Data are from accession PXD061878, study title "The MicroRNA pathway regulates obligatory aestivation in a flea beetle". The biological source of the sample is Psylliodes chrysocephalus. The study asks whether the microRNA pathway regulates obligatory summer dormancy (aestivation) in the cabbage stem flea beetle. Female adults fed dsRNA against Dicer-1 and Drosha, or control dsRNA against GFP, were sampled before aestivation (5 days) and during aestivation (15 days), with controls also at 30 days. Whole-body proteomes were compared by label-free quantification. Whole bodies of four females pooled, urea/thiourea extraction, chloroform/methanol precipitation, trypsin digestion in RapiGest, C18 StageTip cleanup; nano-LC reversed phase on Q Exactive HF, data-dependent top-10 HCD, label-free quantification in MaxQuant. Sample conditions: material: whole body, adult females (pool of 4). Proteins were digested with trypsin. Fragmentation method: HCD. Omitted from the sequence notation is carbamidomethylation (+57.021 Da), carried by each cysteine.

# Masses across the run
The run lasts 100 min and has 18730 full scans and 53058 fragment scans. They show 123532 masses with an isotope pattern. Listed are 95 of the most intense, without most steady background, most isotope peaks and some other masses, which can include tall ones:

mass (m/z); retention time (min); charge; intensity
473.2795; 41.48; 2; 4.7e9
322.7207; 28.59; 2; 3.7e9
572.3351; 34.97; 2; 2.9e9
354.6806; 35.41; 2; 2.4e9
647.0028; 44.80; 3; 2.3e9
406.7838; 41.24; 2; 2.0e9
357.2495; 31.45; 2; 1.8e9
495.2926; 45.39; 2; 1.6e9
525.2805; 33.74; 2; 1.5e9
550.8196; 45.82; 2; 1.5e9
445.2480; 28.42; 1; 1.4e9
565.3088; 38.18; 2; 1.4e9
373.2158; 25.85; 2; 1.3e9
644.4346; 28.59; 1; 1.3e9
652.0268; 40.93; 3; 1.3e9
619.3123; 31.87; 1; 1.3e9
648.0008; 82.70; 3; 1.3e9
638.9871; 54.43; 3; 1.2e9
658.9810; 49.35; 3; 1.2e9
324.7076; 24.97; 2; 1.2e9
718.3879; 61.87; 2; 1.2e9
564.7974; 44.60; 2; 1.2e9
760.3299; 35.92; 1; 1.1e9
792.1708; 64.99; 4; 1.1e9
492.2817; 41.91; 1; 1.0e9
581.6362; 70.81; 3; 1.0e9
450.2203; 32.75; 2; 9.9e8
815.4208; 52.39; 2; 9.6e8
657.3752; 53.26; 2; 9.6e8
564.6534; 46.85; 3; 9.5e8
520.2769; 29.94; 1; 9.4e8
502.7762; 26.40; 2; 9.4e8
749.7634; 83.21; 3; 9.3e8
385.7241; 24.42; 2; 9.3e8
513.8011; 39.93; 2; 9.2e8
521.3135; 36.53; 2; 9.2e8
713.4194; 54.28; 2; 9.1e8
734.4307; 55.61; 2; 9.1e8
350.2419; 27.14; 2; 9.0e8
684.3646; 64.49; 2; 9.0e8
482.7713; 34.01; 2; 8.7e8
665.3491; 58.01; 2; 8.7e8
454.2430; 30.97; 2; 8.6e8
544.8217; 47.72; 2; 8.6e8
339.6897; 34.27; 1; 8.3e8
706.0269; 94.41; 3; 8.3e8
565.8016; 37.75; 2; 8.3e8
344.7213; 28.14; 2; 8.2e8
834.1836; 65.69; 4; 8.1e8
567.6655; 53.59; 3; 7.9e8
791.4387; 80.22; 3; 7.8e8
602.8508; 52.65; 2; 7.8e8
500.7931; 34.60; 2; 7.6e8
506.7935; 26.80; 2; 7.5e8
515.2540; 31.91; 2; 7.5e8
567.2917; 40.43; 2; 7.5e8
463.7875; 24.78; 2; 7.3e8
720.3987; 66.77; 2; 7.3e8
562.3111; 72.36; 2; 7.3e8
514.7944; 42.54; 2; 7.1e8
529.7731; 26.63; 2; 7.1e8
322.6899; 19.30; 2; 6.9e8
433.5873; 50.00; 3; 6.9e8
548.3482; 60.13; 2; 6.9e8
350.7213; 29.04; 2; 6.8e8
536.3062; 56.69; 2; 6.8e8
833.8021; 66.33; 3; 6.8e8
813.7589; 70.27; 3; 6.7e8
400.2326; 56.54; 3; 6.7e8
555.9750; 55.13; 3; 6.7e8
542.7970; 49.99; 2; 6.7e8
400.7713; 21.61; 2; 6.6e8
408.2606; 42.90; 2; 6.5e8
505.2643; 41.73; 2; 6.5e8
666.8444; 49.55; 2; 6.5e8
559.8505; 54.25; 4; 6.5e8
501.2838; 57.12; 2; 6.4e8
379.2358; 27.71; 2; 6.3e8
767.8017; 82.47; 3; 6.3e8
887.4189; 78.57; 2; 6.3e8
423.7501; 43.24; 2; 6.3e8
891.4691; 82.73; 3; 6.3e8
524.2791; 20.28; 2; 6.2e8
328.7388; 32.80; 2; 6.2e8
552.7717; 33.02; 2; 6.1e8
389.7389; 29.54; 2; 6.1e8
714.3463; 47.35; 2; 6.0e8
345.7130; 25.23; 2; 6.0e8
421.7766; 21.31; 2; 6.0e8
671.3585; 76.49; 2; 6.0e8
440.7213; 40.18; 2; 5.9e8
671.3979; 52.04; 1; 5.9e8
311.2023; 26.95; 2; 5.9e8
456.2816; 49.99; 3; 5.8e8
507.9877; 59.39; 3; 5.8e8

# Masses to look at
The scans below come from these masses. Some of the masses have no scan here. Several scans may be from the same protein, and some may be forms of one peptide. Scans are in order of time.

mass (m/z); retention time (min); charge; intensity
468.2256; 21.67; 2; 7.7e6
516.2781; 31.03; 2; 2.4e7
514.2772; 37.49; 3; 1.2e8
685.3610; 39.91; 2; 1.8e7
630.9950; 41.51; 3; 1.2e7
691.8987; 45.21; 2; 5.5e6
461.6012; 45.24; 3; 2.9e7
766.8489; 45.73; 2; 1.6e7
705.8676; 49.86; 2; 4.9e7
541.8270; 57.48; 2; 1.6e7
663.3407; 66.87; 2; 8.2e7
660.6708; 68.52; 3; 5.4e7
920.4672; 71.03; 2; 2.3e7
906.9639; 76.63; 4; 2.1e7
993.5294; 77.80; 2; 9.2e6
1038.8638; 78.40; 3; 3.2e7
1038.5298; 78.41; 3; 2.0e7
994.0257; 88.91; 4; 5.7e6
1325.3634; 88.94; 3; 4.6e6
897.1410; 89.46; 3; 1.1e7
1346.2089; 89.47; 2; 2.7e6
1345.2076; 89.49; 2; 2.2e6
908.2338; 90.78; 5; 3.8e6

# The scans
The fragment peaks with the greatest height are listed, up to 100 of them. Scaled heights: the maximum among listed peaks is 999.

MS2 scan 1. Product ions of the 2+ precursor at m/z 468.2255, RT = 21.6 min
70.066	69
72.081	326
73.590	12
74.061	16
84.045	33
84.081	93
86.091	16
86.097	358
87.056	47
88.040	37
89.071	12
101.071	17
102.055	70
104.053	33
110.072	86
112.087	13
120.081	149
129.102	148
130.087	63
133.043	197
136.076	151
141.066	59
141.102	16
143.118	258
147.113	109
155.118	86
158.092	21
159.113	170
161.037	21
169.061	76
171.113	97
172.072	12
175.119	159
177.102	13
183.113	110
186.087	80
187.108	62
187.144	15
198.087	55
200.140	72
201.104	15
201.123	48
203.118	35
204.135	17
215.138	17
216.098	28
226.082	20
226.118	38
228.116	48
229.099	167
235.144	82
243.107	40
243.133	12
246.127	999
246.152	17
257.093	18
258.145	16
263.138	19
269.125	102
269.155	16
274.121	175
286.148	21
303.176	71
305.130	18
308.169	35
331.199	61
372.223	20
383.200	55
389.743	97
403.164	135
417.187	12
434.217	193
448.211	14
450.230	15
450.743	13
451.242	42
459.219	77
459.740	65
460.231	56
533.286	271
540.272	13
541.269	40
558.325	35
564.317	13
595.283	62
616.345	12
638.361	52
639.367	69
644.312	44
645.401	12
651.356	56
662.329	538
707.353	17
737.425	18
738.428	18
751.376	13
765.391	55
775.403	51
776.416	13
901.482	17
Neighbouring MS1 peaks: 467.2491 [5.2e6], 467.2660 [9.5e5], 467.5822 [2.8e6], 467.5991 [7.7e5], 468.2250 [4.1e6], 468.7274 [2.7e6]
Candidates:
* CLEVMQR, 0.99
Protein: RRM domain-containing protein (PSYICH_LOCUS10482, A0A9P0D3M1)
Annotated peaks: 175.119 y1; 303.176 y2; 434.217 y3; 533.286 y4; 662.329 y5; 274.121 b2; 403.164 b3; 158.092 y1-NH3; 286.148 y2-NH3; 417.187 y3-NH3; 644.312 y5-H2O; 133.043 a1; 246.127 a2; 459.219 prec-H2O^2; 215.138 internal-LE-CO; 243.133 internal-LE; 72.081 imm V; 84.045 imm E-H2O; 86.097 imm L/I; 101.071 imm Q; 102.055 imm E; 104.053 imm M; 112.087 imm R-NH3

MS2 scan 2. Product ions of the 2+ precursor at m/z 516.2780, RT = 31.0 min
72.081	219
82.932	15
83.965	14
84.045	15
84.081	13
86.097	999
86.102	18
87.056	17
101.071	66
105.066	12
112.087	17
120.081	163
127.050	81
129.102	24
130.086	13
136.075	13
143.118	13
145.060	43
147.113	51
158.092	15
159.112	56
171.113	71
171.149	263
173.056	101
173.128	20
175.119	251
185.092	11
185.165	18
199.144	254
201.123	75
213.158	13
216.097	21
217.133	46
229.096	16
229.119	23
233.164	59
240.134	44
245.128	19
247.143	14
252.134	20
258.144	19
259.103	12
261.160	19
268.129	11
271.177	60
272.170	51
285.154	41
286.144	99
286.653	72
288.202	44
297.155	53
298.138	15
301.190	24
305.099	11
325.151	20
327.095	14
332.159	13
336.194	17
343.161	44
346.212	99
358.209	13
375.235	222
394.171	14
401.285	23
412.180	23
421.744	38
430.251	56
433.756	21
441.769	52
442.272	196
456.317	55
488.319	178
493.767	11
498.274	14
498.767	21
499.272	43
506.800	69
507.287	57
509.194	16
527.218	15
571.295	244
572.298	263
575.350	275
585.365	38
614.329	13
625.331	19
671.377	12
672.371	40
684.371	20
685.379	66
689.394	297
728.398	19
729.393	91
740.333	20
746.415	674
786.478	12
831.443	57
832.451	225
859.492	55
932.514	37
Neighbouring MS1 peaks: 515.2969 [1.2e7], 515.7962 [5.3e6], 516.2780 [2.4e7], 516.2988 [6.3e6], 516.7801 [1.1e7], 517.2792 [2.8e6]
Candidates:
* GDLGNSLSLR, 0.99
Protein: RRM domain-containing protein (PSYICH_LOCUS10482, A0A9P0D3M1)
Annotated peaks: 175.119 y1; 288.202 y2; 375.235 y3; 488.319 y4; 575.350 y5; 689.394 y6; 746.415 y7; 859.492 y8; 430.251 y8^2; 173.056 b2; 343.161 b4; 158.092 y1-NH3; 271.177 y2-NH3; 358.209 y3-NH3; 671.377 y6-H2O; 672.371 y6-NH3; 336.194 y6-H2O^2; 728.398 y7-H2O; 729.393 y7-NH3; 421.744 y8-NH3^2; 268.129 b3-H2O; 325.151 b4-H2O; 145.060 a2; 258.144 a3; 143.118 internal-LG-CO; 171.113 internal-LG; 173.128 internal-SL-CO; 201.123 internal-SL; 229.119 internal-DL; 259.103 internal-GNS; 285.154 internal-LGN; 86.097 imm L/I; 87.056 imm N; 112.087 imm R-NH3

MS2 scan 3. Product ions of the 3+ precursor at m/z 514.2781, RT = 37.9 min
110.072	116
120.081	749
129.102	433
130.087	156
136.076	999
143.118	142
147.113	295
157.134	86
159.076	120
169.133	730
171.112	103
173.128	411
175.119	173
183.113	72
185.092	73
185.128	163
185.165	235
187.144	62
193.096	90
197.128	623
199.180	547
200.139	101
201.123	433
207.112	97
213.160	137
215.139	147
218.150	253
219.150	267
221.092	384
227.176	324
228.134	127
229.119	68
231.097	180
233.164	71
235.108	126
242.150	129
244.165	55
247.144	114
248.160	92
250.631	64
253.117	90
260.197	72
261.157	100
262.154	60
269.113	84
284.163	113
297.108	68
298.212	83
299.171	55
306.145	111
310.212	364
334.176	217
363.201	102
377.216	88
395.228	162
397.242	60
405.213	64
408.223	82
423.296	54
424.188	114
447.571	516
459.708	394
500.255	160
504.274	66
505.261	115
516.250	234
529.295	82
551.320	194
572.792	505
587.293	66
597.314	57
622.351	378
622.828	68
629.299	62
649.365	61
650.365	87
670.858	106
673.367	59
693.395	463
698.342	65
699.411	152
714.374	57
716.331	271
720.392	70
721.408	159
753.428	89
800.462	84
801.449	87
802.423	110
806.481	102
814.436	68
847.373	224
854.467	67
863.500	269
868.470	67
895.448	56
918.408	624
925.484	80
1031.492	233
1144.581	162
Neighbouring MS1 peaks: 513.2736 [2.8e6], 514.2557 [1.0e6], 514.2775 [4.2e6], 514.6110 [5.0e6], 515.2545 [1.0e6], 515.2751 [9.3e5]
Candidates:
* VFVANLDYNIDKK at M+2, 0.25
Protein: RRM domain-containing protein (PSYICH_LOCUS10482, A0A9P0D3M1), if the peptide is right
Annotated peaks: 147.113 y1; 895.448 y7; 597.314 y10^2; 720.392 y12^2; 247.144 b2; 129.102 y1-H2O; 130.087 y1-NH3; 219.150 a2; 120.081 imm F; 136.076 imm Y

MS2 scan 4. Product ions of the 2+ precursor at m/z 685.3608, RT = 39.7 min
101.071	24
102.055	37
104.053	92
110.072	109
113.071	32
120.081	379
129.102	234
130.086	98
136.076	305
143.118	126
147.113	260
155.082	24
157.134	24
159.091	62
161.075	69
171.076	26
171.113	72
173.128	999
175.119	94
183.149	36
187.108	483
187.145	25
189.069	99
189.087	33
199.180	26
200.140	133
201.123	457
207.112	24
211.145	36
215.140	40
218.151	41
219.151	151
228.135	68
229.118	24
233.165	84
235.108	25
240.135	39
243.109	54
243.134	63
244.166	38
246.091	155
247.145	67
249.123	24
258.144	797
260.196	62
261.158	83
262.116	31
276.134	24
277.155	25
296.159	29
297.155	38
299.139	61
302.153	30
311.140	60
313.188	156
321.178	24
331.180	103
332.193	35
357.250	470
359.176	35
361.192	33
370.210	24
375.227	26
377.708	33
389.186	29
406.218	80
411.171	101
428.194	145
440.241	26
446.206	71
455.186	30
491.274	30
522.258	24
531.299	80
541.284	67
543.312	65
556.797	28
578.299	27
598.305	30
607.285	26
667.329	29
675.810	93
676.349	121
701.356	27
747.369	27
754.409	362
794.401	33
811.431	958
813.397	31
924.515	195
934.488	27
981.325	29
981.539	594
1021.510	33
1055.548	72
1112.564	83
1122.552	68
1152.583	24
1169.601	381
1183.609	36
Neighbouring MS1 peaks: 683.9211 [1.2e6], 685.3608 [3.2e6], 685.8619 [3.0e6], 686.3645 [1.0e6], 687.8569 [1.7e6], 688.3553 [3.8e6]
Candidates:
* SLGMGLGPNGEPLK, 0.99
Protein: RRM domain-containing protein (PSYICH_LOCUS10482, A0A9P0D3M1)
Annotated peaks: 147.113 y1; 260.196 y2; 357.250 y3; 543.312 y5; 754.409 y7; 377.708 y7^2; 811.431 y8; 406.218 y8^2; 924.515 y9; 981.539 y10; 491.274 y10^2; 1112.564 y11; 556.797 y11^2; 1169.601 y12; 201.123 b2; 258.144 b3; 389.186 b4; 446.206 b5; 129.102 y1-H2O; 130.086 y1-NH3; 794.401 y8-NH3; 1152.583 y12-NH3; 240.135 b3-H2O; 428.194 b5-H2O; 541.284 b6-H2O; 598.305 b7-H2O; 173.128 a2; 361.192 a4; 676.349 prec-H2O^2; 143.118 internal-LG-CO; 155.082 internal-GP; 161.075 internal-GM-CO; 171.113 internal-LG; 183.149 internal-PL-CO; 189.069 internal-GM; 211.145 internal-PL; 228.135 internal-GLG; 246.091 internal-GMG; 302.153 internal-LGM; 359.176 internal-LGMG; 102.055 imm E; 104.053 imm M

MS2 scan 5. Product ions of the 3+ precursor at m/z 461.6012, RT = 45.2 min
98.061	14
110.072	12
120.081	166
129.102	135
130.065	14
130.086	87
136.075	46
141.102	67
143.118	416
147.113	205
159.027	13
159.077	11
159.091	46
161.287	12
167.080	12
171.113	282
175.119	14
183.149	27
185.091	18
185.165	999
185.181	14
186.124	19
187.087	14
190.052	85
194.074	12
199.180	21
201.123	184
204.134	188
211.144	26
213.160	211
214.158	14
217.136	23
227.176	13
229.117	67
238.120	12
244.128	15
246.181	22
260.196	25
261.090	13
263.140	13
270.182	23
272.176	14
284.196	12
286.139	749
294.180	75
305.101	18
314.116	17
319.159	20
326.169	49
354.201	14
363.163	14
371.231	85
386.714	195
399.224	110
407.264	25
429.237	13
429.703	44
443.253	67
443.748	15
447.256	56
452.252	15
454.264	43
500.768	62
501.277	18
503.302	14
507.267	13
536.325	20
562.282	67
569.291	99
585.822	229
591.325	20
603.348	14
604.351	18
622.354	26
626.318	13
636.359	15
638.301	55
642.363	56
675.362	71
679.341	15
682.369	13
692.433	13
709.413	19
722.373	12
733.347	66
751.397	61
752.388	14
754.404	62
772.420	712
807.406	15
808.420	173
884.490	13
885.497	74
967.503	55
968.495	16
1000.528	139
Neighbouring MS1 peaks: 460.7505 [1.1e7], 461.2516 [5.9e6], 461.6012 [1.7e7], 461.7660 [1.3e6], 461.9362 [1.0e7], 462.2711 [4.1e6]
Candidates:
* VIGIDLPLDKDGK, 0.99
Protein: RRM domain-containing protein (PSYICH_LOCUS10482, A0A9P0D3M1)
Annotated peaks: 147.113 y1; 204.134 y2; 319.159 y3; 447.256 y4; 562.282 y5; 675.362 y6; 772.420 y7; 386.714 y7^2; 885.497 y8; 443.253 y8^2; 1000.528 y9; 500.768 y9^2; 585.822 y11^2; 642.363 y12^2; 213.160 b2; 270.182 b3; 129.102 y1-H2O; 130.086 y1-NH3; 186.124 y2-H2O; 754.404 y7-H2O; 185.165 a2; 143.118 internal-IG-CO; 171.113 internal-IG; 183.149 internal-LP-CO; 201.123 internal-ID-CO; 211.144 internal-LP; 229.117 internal-ID; 244.128 internal-DK; 284.196 internal-IGI; 286.139 internal-GID; 326.169 internal-DLP; 399.224 internal-IGID; 454.264 internal-PLDK; 569.291 internal-PLDKD

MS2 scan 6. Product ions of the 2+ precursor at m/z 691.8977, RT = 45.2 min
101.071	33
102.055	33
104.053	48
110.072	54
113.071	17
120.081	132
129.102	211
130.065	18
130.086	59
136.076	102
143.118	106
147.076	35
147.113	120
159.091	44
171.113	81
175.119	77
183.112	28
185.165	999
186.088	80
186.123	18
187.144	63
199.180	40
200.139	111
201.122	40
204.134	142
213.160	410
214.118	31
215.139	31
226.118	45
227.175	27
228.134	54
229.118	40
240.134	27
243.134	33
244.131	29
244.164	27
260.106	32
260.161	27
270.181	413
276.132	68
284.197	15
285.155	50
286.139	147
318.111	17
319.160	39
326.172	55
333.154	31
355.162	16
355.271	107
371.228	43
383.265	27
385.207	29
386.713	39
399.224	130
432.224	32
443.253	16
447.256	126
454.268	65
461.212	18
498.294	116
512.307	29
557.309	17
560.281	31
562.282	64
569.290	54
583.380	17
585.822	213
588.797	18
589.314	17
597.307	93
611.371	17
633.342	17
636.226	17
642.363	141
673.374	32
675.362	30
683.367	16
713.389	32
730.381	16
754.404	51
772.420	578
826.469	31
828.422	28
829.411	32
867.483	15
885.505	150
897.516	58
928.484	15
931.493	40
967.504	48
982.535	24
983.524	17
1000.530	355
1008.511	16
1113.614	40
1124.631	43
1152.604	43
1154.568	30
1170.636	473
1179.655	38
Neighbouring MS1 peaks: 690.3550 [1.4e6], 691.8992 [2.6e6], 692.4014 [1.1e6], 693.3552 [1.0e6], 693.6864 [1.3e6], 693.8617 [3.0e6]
Same neutral mass as scan 5, in a different charge state and at about the same time. Shared peaks include that scan's y6, y7, y7^2, y8, y8^2, y9, y11^2 and y12^2.
Candidates:
* VIGIDLPLDKDGK, 0.99
Protein: RRM domain-containing protein (PSYICH_LOCUS10482, A0A9P0D3M1)
Annotated peaks: 147.113 y1; 204.134 y2; 319.160 y3; 447.256 y4; 562.282 y5; 675.362 y6; 772.420 y7; 386.713 y7^2; 885.505 y8; 443.253 y8^2; 1000.530 y9; 1113.614 y10; 557.309 y10^2; 1170.636 y11; 585.822 y11^2; 642.363 y12^2; 213.160 b2; 270.181 b3; 383.265 b4; 498.294 b5; 611.371 b6; 1179.655 b11; 129.102 y1-H2O; 130.086 y1-NH3; 186.123 y2-H2O; 754.404 y7-H2O; 185.165 a2; 355.271 a4; 583.380 a6; 143.118 internal-IG-CO; 171.113 internal-IG; 201.122 internal-ID-CO; 229.118 internal-ID; 244.131 internal-DK; 284.197 internal-IGI; 286.139 internal-GID; 326.172 internal-DLP; 399.224 internal-IGID; 454.268 internal-PLDK; 569.290 internal-PLDKD

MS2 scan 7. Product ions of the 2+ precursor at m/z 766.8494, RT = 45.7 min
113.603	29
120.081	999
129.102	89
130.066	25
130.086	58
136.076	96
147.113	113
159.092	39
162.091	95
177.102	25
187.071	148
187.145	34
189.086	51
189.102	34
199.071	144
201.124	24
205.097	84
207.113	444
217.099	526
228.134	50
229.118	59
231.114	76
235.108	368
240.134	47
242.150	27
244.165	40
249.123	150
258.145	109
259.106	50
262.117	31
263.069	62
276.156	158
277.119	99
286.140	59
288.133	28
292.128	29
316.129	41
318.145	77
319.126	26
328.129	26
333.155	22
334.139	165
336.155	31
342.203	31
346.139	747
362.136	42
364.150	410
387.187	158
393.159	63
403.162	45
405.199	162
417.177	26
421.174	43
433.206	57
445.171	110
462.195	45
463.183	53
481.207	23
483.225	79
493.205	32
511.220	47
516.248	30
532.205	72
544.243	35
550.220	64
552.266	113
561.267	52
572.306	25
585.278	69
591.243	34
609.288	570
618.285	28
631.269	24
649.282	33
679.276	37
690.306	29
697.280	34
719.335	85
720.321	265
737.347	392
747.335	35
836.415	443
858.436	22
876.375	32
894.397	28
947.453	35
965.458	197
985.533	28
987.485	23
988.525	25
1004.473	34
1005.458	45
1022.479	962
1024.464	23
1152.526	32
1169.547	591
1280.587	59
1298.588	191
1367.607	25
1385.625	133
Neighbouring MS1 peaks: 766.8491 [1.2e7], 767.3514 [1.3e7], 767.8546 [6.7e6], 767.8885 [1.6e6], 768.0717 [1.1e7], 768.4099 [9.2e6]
Candidates:
* FSEFGEVQGFEEK, 0.99
Protein: RRM domain-containing protein (PSYICH_LOCUS10482, A0A9P0D3M1)
Annotated peaks: 147.113 y1; 276.156 y2; 405.199 y3; 552.266 y4; 609.288 y5; 737.347 y6; 836.415 y7; 965.458 y8; 1022.479 y9; 1169.547 y10; 585.278 y10^2; 1298.588 y11; 1385.625 y12; 235.108 b2; 364.150 b3; 511.220 b4; 697.280 b6; 129.102 y1-H2O; 130.086 y1-NH3; 258.145 y2-H2O; 387.187 y3-H2O; 719.335 y6-H2O; 720.321 y6-NH3; 947.453 y8-H2O; 1004.473 y9-H2O; 1005.458 y9-NH3; 1152.526 y10-NH3; 1280.587 y11-H2O; 1367.607 y12-H2O; 217.099 b2-H2O; 346.139 b3-H2O; 493.205 b4-H2O; 679.276 b6-H2O; 207.113 a2; 336.155 a3; 483.225 a4; 177.102 internal-FG-CO; 187.071 internal-GE; 201.124 internal-EV-CO; 205.097 internal-FG; 228.134 internal-VQ; 229.118 internal-EV; 249.123 internal-EF-CO; 259.106 internal-EF-H2O; 277.119 internal-EF; 286.140 internal-GEV; 316.129 internal-EFG-H2O; 333.155 internal-QGF; 334.139 internal-EFG; 421.174 internal-SEFG; 433.206 internal-FGEV; 462.195 internal-QGFE; 463.183 internal-EFGE; 120.081 imm F

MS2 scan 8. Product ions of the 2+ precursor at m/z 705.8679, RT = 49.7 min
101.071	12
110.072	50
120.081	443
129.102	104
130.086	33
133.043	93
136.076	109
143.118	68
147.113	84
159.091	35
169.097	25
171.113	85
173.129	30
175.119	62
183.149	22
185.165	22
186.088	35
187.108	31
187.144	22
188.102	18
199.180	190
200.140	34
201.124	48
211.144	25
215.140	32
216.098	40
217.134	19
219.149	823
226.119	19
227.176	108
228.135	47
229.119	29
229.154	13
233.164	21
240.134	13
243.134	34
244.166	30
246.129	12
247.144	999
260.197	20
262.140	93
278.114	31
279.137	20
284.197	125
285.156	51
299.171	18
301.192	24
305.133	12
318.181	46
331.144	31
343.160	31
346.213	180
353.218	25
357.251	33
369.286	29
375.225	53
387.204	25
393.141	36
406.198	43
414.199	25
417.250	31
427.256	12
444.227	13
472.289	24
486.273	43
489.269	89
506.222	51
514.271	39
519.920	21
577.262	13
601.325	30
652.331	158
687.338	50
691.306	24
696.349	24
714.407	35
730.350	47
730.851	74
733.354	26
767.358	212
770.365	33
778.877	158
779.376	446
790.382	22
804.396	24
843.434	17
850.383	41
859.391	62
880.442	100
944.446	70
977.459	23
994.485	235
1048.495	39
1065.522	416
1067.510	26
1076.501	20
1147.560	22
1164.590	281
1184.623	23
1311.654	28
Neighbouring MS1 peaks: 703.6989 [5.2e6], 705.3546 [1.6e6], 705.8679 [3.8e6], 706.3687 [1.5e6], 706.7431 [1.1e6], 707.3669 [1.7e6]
Candidates:
* VFVANLDYNIDK, 0.99
Protein: RRM domain-containing protein (PSYICH_LOCUS10482, A0A9P0D3M1)
Annotated peaks: 147.113 y1; 262.140 y2; 375.225 y3; 489.269 y4; 652.331 y5; 767.358 y6; 880.442 y7; 994.485 y8; 1065.522 y9; 1164.590 y10; 1311.654 y11; 247.144 b2; 346.213 b3; 417.250 b4; 129.102 y1-H2O; 130.086 y1-NH3; 977.459 y8-NH3; 1048.495 y9-NH3; 1147.560 y10-NH3; 514.271 b5-NH3; 219.149 a2; 143.118 internal-VA-CO; 171.113 internal-VA; 186.088 internal-AN; 200.140 internal-NL-CO; 201.124 internal-LD-CO; 228.135 internal-NL; 229.119 internal-LD; 278.114 internal-YN; 285.156 internal-VAN; 299.171 internal-ANL; 318.181 internal-FVA; 343.160 internal-NLD; 393.141 internal-DYN; 414.199 internal-ANLD; 506.222 internal-NLDY; 120.081 imm F; 136.076 imm Y

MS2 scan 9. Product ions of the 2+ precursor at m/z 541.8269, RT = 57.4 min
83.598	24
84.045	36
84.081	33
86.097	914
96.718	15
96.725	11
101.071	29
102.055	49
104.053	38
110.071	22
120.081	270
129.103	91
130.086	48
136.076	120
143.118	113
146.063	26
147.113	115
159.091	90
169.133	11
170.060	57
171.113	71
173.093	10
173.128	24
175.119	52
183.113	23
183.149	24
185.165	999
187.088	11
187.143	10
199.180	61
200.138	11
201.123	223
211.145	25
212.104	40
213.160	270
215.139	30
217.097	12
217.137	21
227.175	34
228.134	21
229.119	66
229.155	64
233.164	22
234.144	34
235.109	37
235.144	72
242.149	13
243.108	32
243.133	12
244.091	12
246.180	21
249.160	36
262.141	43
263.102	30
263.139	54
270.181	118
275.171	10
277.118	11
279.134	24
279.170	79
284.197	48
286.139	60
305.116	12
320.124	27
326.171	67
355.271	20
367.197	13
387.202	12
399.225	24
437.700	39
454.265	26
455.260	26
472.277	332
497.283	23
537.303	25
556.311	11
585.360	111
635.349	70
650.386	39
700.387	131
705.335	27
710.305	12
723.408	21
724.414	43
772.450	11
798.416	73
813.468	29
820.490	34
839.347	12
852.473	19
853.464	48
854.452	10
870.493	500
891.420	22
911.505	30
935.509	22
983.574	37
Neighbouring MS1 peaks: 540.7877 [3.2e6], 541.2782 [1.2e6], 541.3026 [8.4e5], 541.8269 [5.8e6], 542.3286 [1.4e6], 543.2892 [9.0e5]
Against scan 6, the neutral mass is about 300.14 Da lighter. Recurring here: that scan's b2, b3 and y1. Moved by the same mass: scan 6's y5 to 262.141 (y2 here), y7 to 472.277 (y4 here), y8 to 585.360 (y5 here), y9 to 700.387 (y6 here), y10 to 813.468 (y7 here).
Candidates:
* VIGIDLPLDK, 0.99
Protein: RRM domain-containing protein (PSYICH_LOCUS10482, A0A9P0D3M1)
Annotated peaks: 147.113 y1; 262.141 y2; 472.277 y4; 585.360 y5; 700.387 y6; 813.468 y7; 870.493 y8; 983.574 y9; 213.160 b2; 270.181 b3; 129.103 y1-H2O; 130.086 y1-NH3; 454.265 y4-H2O; 853.464 y8-NH3; 185.165 a2; 143.118 internal-IG-CO; 171.113 internal-IG; 183.149 internal-LP-CO; 201.123 internal-ID-CO; 211.145 internal-LP; 229.119 internal-ID; 284.197 internal-IGI; 286.139 internal-GID; 326.171 internal-DLP; 399.225 internal-IGID; 84.081 imm K-NH3; 86.097 imm L/I

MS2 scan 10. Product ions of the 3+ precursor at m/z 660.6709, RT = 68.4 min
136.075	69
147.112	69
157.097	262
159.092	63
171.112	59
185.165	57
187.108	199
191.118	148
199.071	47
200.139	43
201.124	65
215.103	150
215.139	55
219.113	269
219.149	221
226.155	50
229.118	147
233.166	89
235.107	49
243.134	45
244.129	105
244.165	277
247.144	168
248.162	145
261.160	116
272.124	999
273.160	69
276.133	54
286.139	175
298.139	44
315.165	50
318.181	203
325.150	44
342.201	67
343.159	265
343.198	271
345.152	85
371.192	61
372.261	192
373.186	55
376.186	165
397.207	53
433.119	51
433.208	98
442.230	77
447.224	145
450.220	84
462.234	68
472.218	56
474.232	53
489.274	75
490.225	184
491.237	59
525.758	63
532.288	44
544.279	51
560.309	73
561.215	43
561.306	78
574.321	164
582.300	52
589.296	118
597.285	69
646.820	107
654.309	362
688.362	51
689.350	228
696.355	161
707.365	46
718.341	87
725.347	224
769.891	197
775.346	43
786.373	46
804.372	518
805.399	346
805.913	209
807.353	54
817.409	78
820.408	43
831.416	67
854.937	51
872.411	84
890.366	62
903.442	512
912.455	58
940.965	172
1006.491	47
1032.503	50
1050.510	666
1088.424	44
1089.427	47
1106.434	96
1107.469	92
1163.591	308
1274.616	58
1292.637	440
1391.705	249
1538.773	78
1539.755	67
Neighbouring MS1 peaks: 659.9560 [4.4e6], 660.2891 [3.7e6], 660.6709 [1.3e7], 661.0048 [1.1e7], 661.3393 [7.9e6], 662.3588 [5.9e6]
Candidates:
* VGDVAFVELFVDDSDKPK, 0.99
Protein: RRM domain-containing protein (PSYICH_LOCUS10482, A0A9P0D3M1)
Annotated peaks: 147.112 y1; 244.165 y2; 372.261 y3; 574.321 y5; 689.350 y6; 804.372 y7; 903.442 y8; 1050.510 y9; 525.758 y9^2; 1163.591 y10; 582.300 y10^2; 1292.637 y11; 646.820 y11^2; 1391.705 y12; 696.355 y12^2; 1538.773 y13; 769.891 y13^2; 854.937 y15^2; 912.455 y16^2; 940.965 y17^2; 157.097 b2; 272.124 b3; 371.192 b4; 442.230 b5; 589.296 b6; 688.362 b7; 817.409 b8; 226.155 y2-H2O; 1032.503 y9-H2O; 1274.616 y11-H2O; 244.129 a3; 343.198 a4; 561.306 a6; 171.112 internal-VA; 187.108 internal-DV-CO; 191.118 internal-AF-CO; 201.124 internal-VE-CO; 215.103 internal-DV; 215.139 internal-EL-CO; 219.113 internal-AF; 219.149 internal-FV-CO; 229.118 internal-VE; 233.166 internal-LF-CO; 243.134 internal-EL; 247.144 internal-FV; 261.160 internal-LF; 286.139 internal-DVA; 318.181 internal-VAF; 342.201 internal-VEL; 343.159 internal-GDVA; 376.186 internal-FVE; 433.119 internal-DDSD; 433.208 internal-DVAF; 447.224 internal-AFVE; 489.274 internal-FVEL

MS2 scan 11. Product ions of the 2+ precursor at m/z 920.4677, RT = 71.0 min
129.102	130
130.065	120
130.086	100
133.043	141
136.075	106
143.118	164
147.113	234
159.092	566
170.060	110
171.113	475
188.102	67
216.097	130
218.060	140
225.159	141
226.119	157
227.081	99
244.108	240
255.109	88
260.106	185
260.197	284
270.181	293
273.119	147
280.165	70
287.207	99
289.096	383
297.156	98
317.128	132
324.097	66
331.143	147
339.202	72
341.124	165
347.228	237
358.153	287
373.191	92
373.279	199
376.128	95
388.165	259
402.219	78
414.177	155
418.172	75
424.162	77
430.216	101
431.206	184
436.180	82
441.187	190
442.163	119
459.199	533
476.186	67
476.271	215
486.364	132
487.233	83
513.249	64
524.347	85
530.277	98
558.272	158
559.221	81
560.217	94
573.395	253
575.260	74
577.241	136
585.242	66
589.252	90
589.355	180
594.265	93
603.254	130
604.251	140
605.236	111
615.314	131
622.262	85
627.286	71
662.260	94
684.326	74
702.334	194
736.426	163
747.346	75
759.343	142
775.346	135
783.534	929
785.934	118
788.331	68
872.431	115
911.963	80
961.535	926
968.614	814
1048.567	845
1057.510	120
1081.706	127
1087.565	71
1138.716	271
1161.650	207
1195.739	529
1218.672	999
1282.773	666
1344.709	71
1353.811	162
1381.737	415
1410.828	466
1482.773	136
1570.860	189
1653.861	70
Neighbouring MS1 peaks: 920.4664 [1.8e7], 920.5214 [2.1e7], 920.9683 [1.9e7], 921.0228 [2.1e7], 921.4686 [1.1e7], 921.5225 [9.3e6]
Candidates:
* WGNTYGLSPQFLESLK, 0.99
Protein: RRM domain-containing protein (PSYICH_LOCUS10482, A0A9P0D3M1)
Annotated peaks: 147.113 y1; 260.197 y2; 347.228 y3; 476.271 y4; 589.355 y5; 736.426 y6; 961.535 y8; 1048.567 y9; 1161.650 y10; 1218.672 y11; 1381.737 y12; 1482.773 y13; 1653.861 y15; 244.108 b2; 358.153 b3; 459.199 b4; 622.262 b5; 129.102 y1-H2O; 130.086 y1-NH3; 341.124 b3-NH3; 441.187 b4-H2O; 604.251 b5-H2O; 605.236 b5-NH3; 662.260 b6-NH3; 775.346 b7-NH3; 431.206 a4; 594.265 a5; 255.109 internal-GNT-H2O; 273.119 internal-GNT; 436.180 internal-GNTY; 615.314 internal-PQFLE; 136.075 imm Y; 159.092 imm W
Probable co-eluting peptide: VAVCGASGGIGQPLSLLLK, charge 2, m/z 920.52; its peaks: 171.113 b2; 270.181 b3; 373.279 y3; 486.364 y4; 487.233 b5; 558.272 b6; 573.395 y5; 759.343 b9; 783.534 y7; 872.431 b10; 968.614 y9; 1057.510 b12; 1138.716 y11; 1195.739 y12; 1282.773 y13; 1353.811 y14; 1410.828 y15; 1570.860 y16

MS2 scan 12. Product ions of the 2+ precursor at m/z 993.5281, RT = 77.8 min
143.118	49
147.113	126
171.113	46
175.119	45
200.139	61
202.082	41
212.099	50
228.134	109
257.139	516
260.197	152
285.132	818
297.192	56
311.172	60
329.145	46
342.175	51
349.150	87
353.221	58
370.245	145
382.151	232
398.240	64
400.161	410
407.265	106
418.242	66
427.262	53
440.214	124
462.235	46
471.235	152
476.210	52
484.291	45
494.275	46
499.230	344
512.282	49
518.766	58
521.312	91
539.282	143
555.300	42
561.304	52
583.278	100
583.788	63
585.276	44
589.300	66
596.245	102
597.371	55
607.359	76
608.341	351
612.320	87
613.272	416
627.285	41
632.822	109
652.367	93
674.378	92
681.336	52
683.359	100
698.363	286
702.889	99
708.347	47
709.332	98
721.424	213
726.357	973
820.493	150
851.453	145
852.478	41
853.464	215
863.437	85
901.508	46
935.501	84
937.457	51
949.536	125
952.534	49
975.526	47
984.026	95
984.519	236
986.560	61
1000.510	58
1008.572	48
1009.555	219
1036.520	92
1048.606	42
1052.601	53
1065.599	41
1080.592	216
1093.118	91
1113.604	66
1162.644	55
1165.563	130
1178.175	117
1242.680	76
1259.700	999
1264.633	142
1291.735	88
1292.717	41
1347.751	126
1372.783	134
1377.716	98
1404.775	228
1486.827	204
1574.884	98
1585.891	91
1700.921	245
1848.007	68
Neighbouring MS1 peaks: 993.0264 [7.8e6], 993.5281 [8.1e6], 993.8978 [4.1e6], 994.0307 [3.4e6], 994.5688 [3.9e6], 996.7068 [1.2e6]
Candidates:
* HFDVNLPNVEVISNFLK at M+1, 0.99
Protein: 5'-nucleotidase (PSYICH_LOCUS6425, A0A9P0CVD0)
Annotated peaks: 147.113 y1; 260.197 y2; 407.265 y3; 521.312 y4; 608.341 y5; 721.424 y6; 820.493 y7; 949.536 y8; 1048.606 y9; 1162.644 y10; 1259.700 y11; 1372.783 y12; 1486.827 y13; 1585.891 y14; 1700.921 y15; 285.132 b2; 400.161 b3; 499.230 b4; 613.272 b5; 726.357 b6; 937.457 b8; 1036.520 b9; 518.766 b9^2; 1165.563 b10; 1264.633 b11; 632.822 b11^2; 1377.716 b12; 863.437 b15^2; 1242.680 y11-NH3; 382.151 b3-H2O; 596.245 b5-NH3; 708.347 b6-H2O; 709.332 b6-NH3; 257.139 a2; 471.235 a4; 585.276 a5; 698.363 a6; 984.026 prec-H2O^2; 984.519 prec-NH3^2; 200.139 internal-NL-CO; 202.082 internal-SN; 228.134 internal-NL; 311.172 internal-PNV; 329.145 internal-DVN; 349.150 internal-SNF; 440.214 internal-PNVE; 462.235 internal-ISNF; 476.210 internal-FDVN; 539.282 internal-PNVEV; 652.367 internal-PNVEVI

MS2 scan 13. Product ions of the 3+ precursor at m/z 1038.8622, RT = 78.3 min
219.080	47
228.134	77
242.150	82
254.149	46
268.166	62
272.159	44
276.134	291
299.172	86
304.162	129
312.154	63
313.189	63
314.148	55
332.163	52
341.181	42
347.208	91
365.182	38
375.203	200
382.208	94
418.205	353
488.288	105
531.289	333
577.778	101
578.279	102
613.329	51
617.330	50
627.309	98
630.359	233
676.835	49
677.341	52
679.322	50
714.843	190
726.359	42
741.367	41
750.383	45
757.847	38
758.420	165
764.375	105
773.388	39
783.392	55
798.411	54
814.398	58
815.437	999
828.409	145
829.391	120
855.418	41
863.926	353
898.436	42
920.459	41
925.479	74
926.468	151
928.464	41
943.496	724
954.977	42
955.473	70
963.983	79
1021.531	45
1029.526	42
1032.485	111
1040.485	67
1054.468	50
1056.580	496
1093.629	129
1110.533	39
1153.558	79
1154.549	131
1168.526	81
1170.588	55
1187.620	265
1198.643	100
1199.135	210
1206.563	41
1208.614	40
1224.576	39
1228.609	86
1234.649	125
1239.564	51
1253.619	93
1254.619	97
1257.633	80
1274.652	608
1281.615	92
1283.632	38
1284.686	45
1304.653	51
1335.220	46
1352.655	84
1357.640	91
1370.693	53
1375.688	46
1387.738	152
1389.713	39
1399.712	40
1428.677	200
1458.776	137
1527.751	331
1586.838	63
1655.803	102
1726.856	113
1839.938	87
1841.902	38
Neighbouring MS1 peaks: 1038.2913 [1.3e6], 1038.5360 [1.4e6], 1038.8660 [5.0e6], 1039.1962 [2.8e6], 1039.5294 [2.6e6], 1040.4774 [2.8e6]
Candidates:
* GFAVIEYDHPVEAVQAISMLQGQVLNER at M+1, 0.99
Protein: RRM domain-containing protein (PSYICH_LOCUS10482, A0A9P0D3M1)
Annotated peaks: 304.162 y2; 418.205 y3; 531.289 y4; 630.359 y5; 758.420 y6; 815.437 y7; 943.496 y8; 1056.580 y9; 1187.620 y10; 1274.652 y11; 1387.738 y12; 1458.776 y13; 1586.838 y14; 276.134 b3; 375.203 b4; 488.288 b5; 617.330 b6; 1032.485 b9; 1228.609 b11; 1357.640 b12; 679.322 b12^2; 1428.677 b13; 714.843 b13^2; 1527.751 b14; 764.375 b14^2; 1655.803 b15; 828.409 b15^2; 1726.856 b16; 863.926 b16^2; 1839.938 b17; 963.983 b18^2; 613.329 y5-NH3; 798.411 y7-NH3; 925.479 y8-H2O; 926.468 y8-NH3; 1170.588 y10-NH3; 1257.633 y11-NH3; 1304.653 y23-H2O^2; 855.418 b16-NH3^2; 954.977 b18-H2O^2; 955.473 b18-NH3^2; 1283.632 b24-NH3^2; 347.208 a4; 219.080 internal-SM; 228.134 internal-VQ; 242.150 internal-LQ; 254.149 internal-AIS-H2O; 272.159 internal-AIS; 299.172 internal-AVQ; 313.189 internal-QAI; 314.148 internal-QGQ; 332.163 internal-ISM

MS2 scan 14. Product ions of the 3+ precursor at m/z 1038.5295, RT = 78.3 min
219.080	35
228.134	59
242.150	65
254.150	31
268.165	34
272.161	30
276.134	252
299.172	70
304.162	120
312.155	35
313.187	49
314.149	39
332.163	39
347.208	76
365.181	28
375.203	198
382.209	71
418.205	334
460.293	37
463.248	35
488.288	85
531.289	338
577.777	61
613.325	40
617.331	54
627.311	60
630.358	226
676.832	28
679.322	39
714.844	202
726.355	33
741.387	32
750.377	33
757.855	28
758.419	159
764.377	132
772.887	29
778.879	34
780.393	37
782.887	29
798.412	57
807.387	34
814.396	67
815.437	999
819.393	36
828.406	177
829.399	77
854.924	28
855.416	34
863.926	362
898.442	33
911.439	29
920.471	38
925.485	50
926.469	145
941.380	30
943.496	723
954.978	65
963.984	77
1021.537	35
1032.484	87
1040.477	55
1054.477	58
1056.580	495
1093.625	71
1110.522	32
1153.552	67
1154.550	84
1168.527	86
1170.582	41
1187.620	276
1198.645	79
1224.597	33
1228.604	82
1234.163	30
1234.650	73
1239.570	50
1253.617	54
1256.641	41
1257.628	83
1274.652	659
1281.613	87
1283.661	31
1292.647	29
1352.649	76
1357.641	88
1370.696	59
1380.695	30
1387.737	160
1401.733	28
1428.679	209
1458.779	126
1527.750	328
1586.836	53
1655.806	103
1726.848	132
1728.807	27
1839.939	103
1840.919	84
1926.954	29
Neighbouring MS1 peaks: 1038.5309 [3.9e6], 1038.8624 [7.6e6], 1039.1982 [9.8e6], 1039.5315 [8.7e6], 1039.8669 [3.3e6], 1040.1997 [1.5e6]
Candidates:
* GFAVIEYDHPVEAVQAISMLQGQVLNER, 0.99
Protein: RRM domain-containing protein (PSYICH_LOCUS10482, A0A9P0D3M1)
Annotated peaks: 304.162 y2; 418.205 y3; 531.289 y4; 630.358 y5; 758.419 y6; 815.437 y7; 943.496 y8; 1056.580 y9; 1187.620 y10; 1274.652 y11; 1387.737 y12; 1458.779 y13; 1586.836 y14; 276.134 b3; 375.203 b4; 488.288 b5; 617.331 b6; 780.393 b7; 1032.484 b9; 1228.604 b11; 1357.641 b12; 679.322 b12^2; 1428.679 b13; 714.844 b13^2; 1527.750 b14; 764.377 b14^2; 1655.806 b15; 828.406 b15^2; 1726.848 b16; 863.926 b16^2; 1839.939 b17; 920.471 b17^2; 1926.954 b18; 963.984 b18^2; 613.325 y5-NH3; 741.387 y6-NH3; 798.412 y7-NH3; 925.485 y8-H2O; 926.469 y8-NH3; 463.248 y8-H2O^2; 1256.641 y11-H2O; 1257.628 y11-NH3; 854.924 b16-H2O^2; 855.416 b16-NH3^2; 954.978 b18-H2O^2; 347.208 a4; 460.293 a5; 219.080 internal-SM; 228.134 internal-VQ; 242.150 internal-LQ; 254.150 internal-AIS-H2O; 272.161 internal-AIS; 299.172 internal-AVQ; 313.187 internal-QAI; 314.149 internal-QGQ; 332.163 internal-ISM

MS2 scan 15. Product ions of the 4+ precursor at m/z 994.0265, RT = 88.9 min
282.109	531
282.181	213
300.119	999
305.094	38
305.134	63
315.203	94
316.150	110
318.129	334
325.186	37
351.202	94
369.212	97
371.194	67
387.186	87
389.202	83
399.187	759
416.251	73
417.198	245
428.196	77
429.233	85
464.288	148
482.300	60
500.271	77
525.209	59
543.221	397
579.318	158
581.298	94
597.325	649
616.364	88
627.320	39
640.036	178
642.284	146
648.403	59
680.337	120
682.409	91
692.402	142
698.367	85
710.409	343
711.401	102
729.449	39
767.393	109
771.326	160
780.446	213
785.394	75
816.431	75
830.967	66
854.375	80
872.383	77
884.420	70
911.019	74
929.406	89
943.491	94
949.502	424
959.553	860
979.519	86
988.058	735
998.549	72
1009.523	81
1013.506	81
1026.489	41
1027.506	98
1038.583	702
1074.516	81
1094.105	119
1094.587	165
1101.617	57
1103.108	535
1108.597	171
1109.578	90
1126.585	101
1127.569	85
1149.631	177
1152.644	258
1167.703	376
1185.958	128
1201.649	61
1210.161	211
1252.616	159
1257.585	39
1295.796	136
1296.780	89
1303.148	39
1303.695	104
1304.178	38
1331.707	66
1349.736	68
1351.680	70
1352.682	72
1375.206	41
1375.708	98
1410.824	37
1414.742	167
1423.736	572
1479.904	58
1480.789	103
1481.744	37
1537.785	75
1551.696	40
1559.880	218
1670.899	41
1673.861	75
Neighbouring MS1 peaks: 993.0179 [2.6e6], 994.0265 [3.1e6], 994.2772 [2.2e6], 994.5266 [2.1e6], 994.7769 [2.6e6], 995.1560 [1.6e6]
Candidates:
* DTTVPIASIDIPSGWDVETGPPEDAIKPDLLISLTAPK at M+1, 0.99
Protein: NAD(P)H-hydrate epimerase (PSYICH_LOCUS5399, A0A9P0CRE9)
Annotated peaks: 315.203 y3; 416.251 y4; 616.364 y6; 729.449 y7; 1167.703 y11; 1295.796 y12; 648.403 y12^2; 1479.904 y14; 911.019 y17^2; 959.553 y18^2; 640.036 y18^3; 988.058 y19^2; 1038.583 y20^2; 1103.108 y21^2; 1152.644 y22^2; 1210.161 y23^2; 1331.707 y25^2; 1375.206 y26^2; 1423.736 y27^2; 949.502 y27^3; 1537.785 y29^2; 1185.958 y34^3; 318.129 b3; 417.198 b4; 698.367 b7; 785.394 b8; 1013.506 b10; 1126.585 b11; 1094.105 y21-H2O^2; 1094.587 y21-NH3^2; 1201.649 y23-NH3^2; 1414.742 y27-H2O^2; 300.119 b3-H2O; 399.187 b4-H2O; 767.393 b8-H2O; 1108.597 b11-H2O; 389.202 a4; 282.181 internal-PIA; 316.150 internal-SID; 369.212 internal-PIAS; 387.186 internal-ASID; 428.196 internal-PSGW; 429.233 internal-SIDI; 482.300 internal-PIASI; 543.221 internal-PSGWD; 597.325 internal-PIASID; 642.284 internal-PSGWDV; 1375.708 y26^2 isotope

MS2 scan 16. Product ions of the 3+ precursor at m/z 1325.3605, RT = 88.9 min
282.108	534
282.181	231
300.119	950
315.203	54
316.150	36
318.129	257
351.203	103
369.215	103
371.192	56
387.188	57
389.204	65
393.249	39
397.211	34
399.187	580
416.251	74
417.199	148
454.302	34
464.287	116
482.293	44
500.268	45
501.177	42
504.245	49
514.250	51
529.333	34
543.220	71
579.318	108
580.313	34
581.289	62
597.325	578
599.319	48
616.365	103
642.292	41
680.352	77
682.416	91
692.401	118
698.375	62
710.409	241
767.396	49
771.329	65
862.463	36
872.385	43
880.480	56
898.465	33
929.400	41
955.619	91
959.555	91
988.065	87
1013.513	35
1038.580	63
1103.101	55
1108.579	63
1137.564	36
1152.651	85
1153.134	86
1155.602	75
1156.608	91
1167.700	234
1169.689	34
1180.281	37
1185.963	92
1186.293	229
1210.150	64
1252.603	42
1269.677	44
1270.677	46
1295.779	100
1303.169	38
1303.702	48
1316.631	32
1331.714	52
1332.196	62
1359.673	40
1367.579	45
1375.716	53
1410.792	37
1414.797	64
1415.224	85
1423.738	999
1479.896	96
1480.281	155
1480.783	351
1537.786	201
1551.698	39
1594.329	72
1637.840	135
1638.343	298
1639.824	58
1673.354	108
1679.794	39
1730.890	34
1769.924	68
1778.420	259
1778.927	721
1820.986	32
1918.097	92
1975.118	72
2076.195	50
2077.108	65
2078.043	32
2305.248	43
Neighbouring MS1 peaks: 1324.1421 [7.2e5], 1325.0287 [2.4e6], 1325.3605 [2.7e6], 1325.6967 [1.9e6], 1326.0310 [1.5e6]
Candidates:
* DTTVPIASIDIPSGWDVETGPPEDAIKPDLLISLTAPK at M+2, 0.99
Protein: NAD(P)H-hydrate epimerase (PSYICH_LOCUS5399, A0A9P0CRE9)
Annotated peaks: 315.203 y3; 416.251 y4; 529.333 y5; 616.365 y6; 955.619 y9; 1167.700 y11; 1295.779 y12; 1479.896 y14; 1918.097 y18; 959.555 y18^2; 1975.118 y19; 988.065 y19^2; 2076.195 y20; 1038.580 y20^2; 1103.101 y21^2; 1152.651 y22^2; 1210.150 y23^2; 1303.169 y24^2; 1331.714 y25^2; 1423.738 y27^2; 1480.281 y28^2; 1537.786 y29^2; 1594.329 y30^2; 1637.840 y31^2; 1673.354 y32^2; 1778.420 y34^2; 318.129 b3; 417.199 b4; 514.250 b5; 698.375 b7; 1013.513 b10; 1778.927 b34^2; 1415.224 y27-NH3^2; 300.119 b3-H2O; 399.187 b4-H2O; 680.352 b7-H2O; 767.396 b8-H2O; 880.480 b9-H2O; 1108.579 b11-H2O; 1769.924 b34-H2O^2; 389.204 a4; 282.181 internal-PIA; 316.150 internal-SID; 369.215 internal-PIAS; 387.188 internal-ASID; 543.220 internal-PSGWD; 597.325 internal-PIASID; 642.292 internal-PSGWDV; 1480.783 y28^2 isotope; 1638.343 y31^2 isotope

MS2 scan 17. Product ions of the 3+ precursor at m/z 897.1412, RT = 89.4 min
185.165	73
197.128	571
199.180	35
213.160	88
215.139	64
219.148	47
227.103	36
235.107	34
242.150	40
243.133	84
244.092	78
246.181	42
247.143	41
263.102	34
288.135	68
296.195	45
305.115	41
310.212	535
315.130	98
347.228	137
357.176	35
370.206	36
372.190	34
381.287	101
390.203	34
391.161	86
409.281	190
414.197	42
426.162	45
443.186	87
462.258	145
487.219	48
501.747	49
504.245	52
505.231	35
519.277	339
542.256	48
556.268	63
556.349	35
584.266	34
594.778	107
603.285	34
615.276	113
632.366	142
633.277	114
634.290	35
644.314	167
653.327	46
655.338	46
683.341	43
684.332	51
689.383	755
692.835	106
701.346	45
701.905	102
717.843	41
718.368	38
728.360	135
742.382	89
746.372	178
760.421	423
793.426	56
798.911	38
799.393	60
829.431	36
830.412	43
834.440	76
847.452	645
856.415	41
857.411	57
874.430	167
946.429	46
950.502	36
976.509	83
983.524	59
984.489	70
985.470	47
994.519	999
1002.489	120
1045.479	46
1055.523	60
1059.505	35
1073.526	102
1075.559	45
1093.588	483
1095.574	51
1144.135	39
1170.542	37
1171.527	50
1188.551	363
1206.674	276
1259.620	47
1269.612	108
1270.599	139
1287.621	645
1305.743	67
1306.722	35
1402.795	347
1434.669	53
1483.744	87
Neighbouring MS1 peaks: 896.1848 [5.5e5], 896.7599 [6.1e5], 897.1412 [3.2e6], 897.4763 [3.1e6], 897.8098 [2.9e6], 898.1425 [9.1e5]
Candidates:
* ELFDQLQQADVPVLVFSAGLGDTVK, 0.99
Protein: 5'-nucleotidase (PSYICH_LOCUS6425, A0A9P0CVD0)
Annotated peaks: 246.181 y2; 347.228 y3; 462.258 y4; 519.277 y5; 632.366 y6; 689.383 y7; 760.421 y8; 847.452 y9; 994.519 y10; 1093.588 y11; 1206.674 y12; 1305.743 y13; 1402.795 y14; 701.905 y14^2; 243.133 b2; 390.203 b3; 505.231 b4; 746.372 b6; 874.430 b7; 1002.489 b8; 1073.526 b9; 1188.551 b10; 1287.621 b11; 1483.744 b13; 976.509 y10-H2O; 372.190 b3-H2O; 487.219 b4-H2O; 615.276 b5-H2O; 728.360 b6-H2O; 856.415 b7-H2O; 857.411 b7-NH3; 985.470 b8-NH3; 1055.523 b9-H2O; 1170.542 b10-H2O; 1171.527 b10-NH3; 1269.612 b11-H2O; 1270.599 b11-NH3; 215.139 a2; 1259.620 a11; 185.165 internal-VL-CO; 197.128 internal-VP; 213.160 internal-VL; 219.148 internal-VF-CO; 235.107 internal-FS; 242.150 internal-QL; 244.092 internal-DQ; 247.143 internal-VF; 263.102 internal-FD; 296.195 internal-VPV; 310.212 internal-PVL; 315.130 internal-QAD; 357.176 internal-DQL; 370.206 internal-QLQ; 391.161 internal-FDQ; 409.281 internal-VPVL; 414.197 internal-QADV; 443.186 internal-QQAD; 504.245 internal-LFDQ; 556.349 internal-PVLVF

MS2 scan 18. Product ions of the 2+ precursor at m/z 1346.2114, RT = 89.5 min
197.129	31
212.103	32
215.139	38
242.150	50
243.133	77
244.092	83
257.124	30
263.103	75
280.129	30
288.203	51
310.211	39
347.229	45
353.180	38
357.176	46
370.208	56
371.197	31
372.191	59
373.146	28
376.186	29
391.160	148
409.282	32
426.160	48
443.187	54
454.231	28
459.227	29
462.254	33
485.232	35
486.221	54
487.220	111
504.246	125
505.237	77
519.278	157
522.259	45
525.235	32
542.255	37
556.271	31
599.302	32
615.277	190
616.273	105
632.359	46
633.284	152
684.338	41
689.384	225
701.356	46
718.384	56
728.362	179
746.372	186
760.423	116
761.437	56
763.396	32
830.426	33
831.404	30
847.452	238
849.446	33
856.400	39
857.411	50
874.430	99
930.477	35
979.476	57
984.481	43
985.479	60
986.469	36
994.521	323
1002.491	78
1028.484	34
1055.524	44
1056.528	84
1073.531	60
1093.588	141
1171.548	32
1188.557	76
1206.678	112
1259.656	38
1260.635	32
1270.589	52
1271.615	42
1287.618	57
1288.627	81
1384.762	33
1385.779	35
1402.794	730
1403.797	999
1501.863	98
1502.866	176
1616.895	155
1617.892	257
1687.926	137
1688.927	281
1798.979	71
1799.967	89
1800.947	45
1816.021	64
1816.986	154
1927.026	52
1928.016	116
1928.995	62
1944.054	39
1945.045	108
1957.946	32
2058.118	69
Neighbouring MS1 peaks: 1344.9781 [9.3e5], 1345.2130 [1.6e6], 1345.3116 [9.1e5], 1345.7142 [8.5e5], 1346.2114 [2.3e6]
Candidates:
* ELFDQLQQADVPVLVFSAGLGDTVK at M+2, 0.99
Protein: 5'-nucleotidase (PSYICH_LOCUS6425, A0A9P0CVD0)
Annotated peaks: 347.229 y3; 462.254 y4; 519.278 y5; 632.359 y6; 689.384 y7; 760.423 y8; 847.452 y9; 994.521 y10; 1093.588 y11; 1206.678 y12; 1402.794 y14; 1501.863 y15; 1616.895 y16; 1687.926 y17; 1944.054 y19; 243.133 b2; 633.284 b5; 746.372 b6; 874.430 b7; 1002.491 b8; 1073.531 b9; 1188.557 b10; 1287.618 b11; 830.426 y9-NH3; 1385.779 y14-NH3; 1798.979 y18-NH3; 1927.026 y19-NH3; 372.191 b3-H2O; 487.220 b4-H2O; 615.277 b5-H2O; 728.362 b6-H2O; 857.411 b7-NH3; 984.481 b8-H2O; 1055.524 b9-H2O; 1270.589 b11-NH3; 215.139 a2; 197.129 internal-VP; 242.150 internal-QL; 244.092 internal-DQ; 257.124 internal-QQ; 263.103 internal-FD; 310.211 internal-PVL; 357.176 internal-DQL; 370.208 internal-QLQ; 376.186 internal-LFD; 391.160 internal-FDQ; 409.282 internal-VPVL; 443.187 internal-QQAD; 504.246 internal-LFDQ; 985.479 b8-H2O isotope; 1056.528 b9-H2O isotope; 1288.627 b11 isotope; 1403.797 y14 isotope; 1502.866 y15 isotope; 1617.892 y16 isotope; 1688.927 y17 isotope; 1928.016 y19-NH3 isotope; 1945.045 y19 isotope

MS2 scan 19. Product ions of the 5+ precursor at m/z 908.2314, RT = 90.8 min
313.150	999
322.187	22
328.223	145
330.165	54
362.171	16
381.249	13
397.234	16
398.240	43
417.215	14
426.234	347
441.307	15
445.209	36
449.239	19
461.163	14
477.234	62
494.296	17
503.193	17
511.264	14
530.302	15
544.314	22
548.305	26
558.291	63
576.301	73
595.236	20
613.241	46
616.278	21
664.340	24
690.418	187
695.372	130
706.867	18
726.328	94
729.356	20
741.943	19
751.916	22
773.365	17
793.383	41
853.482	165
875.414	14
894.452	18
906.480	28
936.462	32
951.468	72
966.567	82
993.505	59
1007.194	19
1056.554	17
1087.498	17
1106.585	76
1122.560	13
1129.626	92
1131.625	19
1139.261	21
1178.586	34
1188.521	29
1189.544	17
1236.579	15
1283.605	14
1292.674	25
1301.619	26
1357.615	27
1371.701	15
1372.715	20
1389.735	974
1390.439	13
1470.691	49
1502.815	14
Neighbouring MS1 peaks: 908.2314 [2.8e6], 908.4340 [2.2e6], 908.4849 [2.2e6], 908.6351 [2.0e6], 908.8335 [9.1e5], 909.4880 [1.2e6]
Candidates: unassigned

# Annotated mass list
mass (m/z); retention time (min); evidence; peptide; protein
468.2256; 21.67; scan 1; CLEVMQR; RRM domain-containing protein (A0A9P0D3M1)
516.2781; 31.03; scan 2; GDLGNSLSLR; RRM domain-containing protein (A0A9P0D3M1)
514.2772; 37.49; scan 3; VFVANLDYNIDKK at M+2 (only a guess); RRM domain-containing protein (A0A9P0D3M1), if the peptide is right
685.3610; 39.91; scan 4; SLGMGLGPNGEPLK; RRM domain-containing protein (A0A9P0D3M1)
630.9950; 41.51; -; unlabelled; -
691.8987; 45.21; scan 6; VIGIDLPLDKDGK; RRM domain-containing protein (A0A9P0D3M1)
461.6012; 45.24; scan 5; VIGIDLPLDKDGK; RRM domain-containing protein (A0A9P0D3M1)
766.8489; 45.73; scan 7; FSEFGEVQGFEEK; RRM domain-containing protein (A0A9P0D3M1)
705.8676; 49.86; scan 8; VFVANLDYNIDK; RRM domain-containing protein (A0A9P0D3M1)
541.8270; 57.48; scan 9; VIGIDLPLDK; RRM domain-containing protein (A0A9P0D3M1)
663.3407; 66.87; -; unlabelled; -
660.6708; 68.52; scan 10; VGDVAFVELFVDDSDKPK; RRM domain-containing protein (A0A9P0D3M1)
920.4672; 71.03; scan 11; WGNTYGLSPQFLESLK; RRM domain-containing protein (A0A9P0D3M1)
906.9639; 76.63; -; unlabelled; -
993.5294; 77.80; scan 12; HFDVNLPNVEVISNFLK at M+1; 5'-nucleotidase (A0A9P0CVD0)
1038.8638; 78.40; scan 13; GFAVIEYDHPVEAVQAISMLQGQVLNER at M+1; RRM domain-containing protein (A0A9P0D3M1)
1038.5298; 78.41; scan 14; GFAVIEYDHPVEAVQAISMLQGQVLNER; RRM domain-containing protein (A0A9P0D3M1)
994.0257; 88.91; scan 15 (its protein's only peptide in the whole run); DTTVPIASIDIPSGWDVETGPPEDAIKPDLLISLTAPK at M+1; NAD(P)H-hydrate epimerase (A0A9P0CRE9) (rests on one peptide)
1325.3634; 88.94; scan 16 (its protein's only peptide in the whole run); DTTVPIASIDIPSGWDVETGPPEDAIKPDLLISLTAPK at M+2; NAD(P)H-hydrate epimerase (A0A9P0CRE9) (rests on one peptide)
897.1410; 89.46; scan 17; ELFDQLQQADVPVLVFSAGLGDTVK; 5'-nucleotidase (A0A9P0CVD0)
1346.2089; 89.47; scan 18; ELFDQLQQADVPVLVFSAGLGDTVK at M+2; 5'-nucleotidase (A0A9P0CVD0)
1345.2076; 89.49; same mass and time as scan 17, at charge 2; ELFDQLQQADVPVLVFSAGLGDTVK; 5'-nucleotidase (A0A9P0CVD0)
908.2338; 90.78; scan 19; unlabelled; -

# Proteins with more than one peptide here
- Scans 1, 2, 4, 5, 6, 7, 8, 9, 10, 11, 13 and 14: 10 peptides of RRM domain-containing protein (PSYICH_LOCUS10482, A0A9P0D3M1). These scans cover residues 74-91, 107-113, 159-168, 175-190, 199-210, 223-235, 238-265, 286-299 and 505-517 of its 555 residues. Scan 3 may belong here too.
- Scans 12, 17 and 18: 2 peptides of 5'-nucleotidase (PSYICH_LOCUS6425, A0A9P0CVD0). These scans cover residues 172-196 and 201-217 of its 332 residues.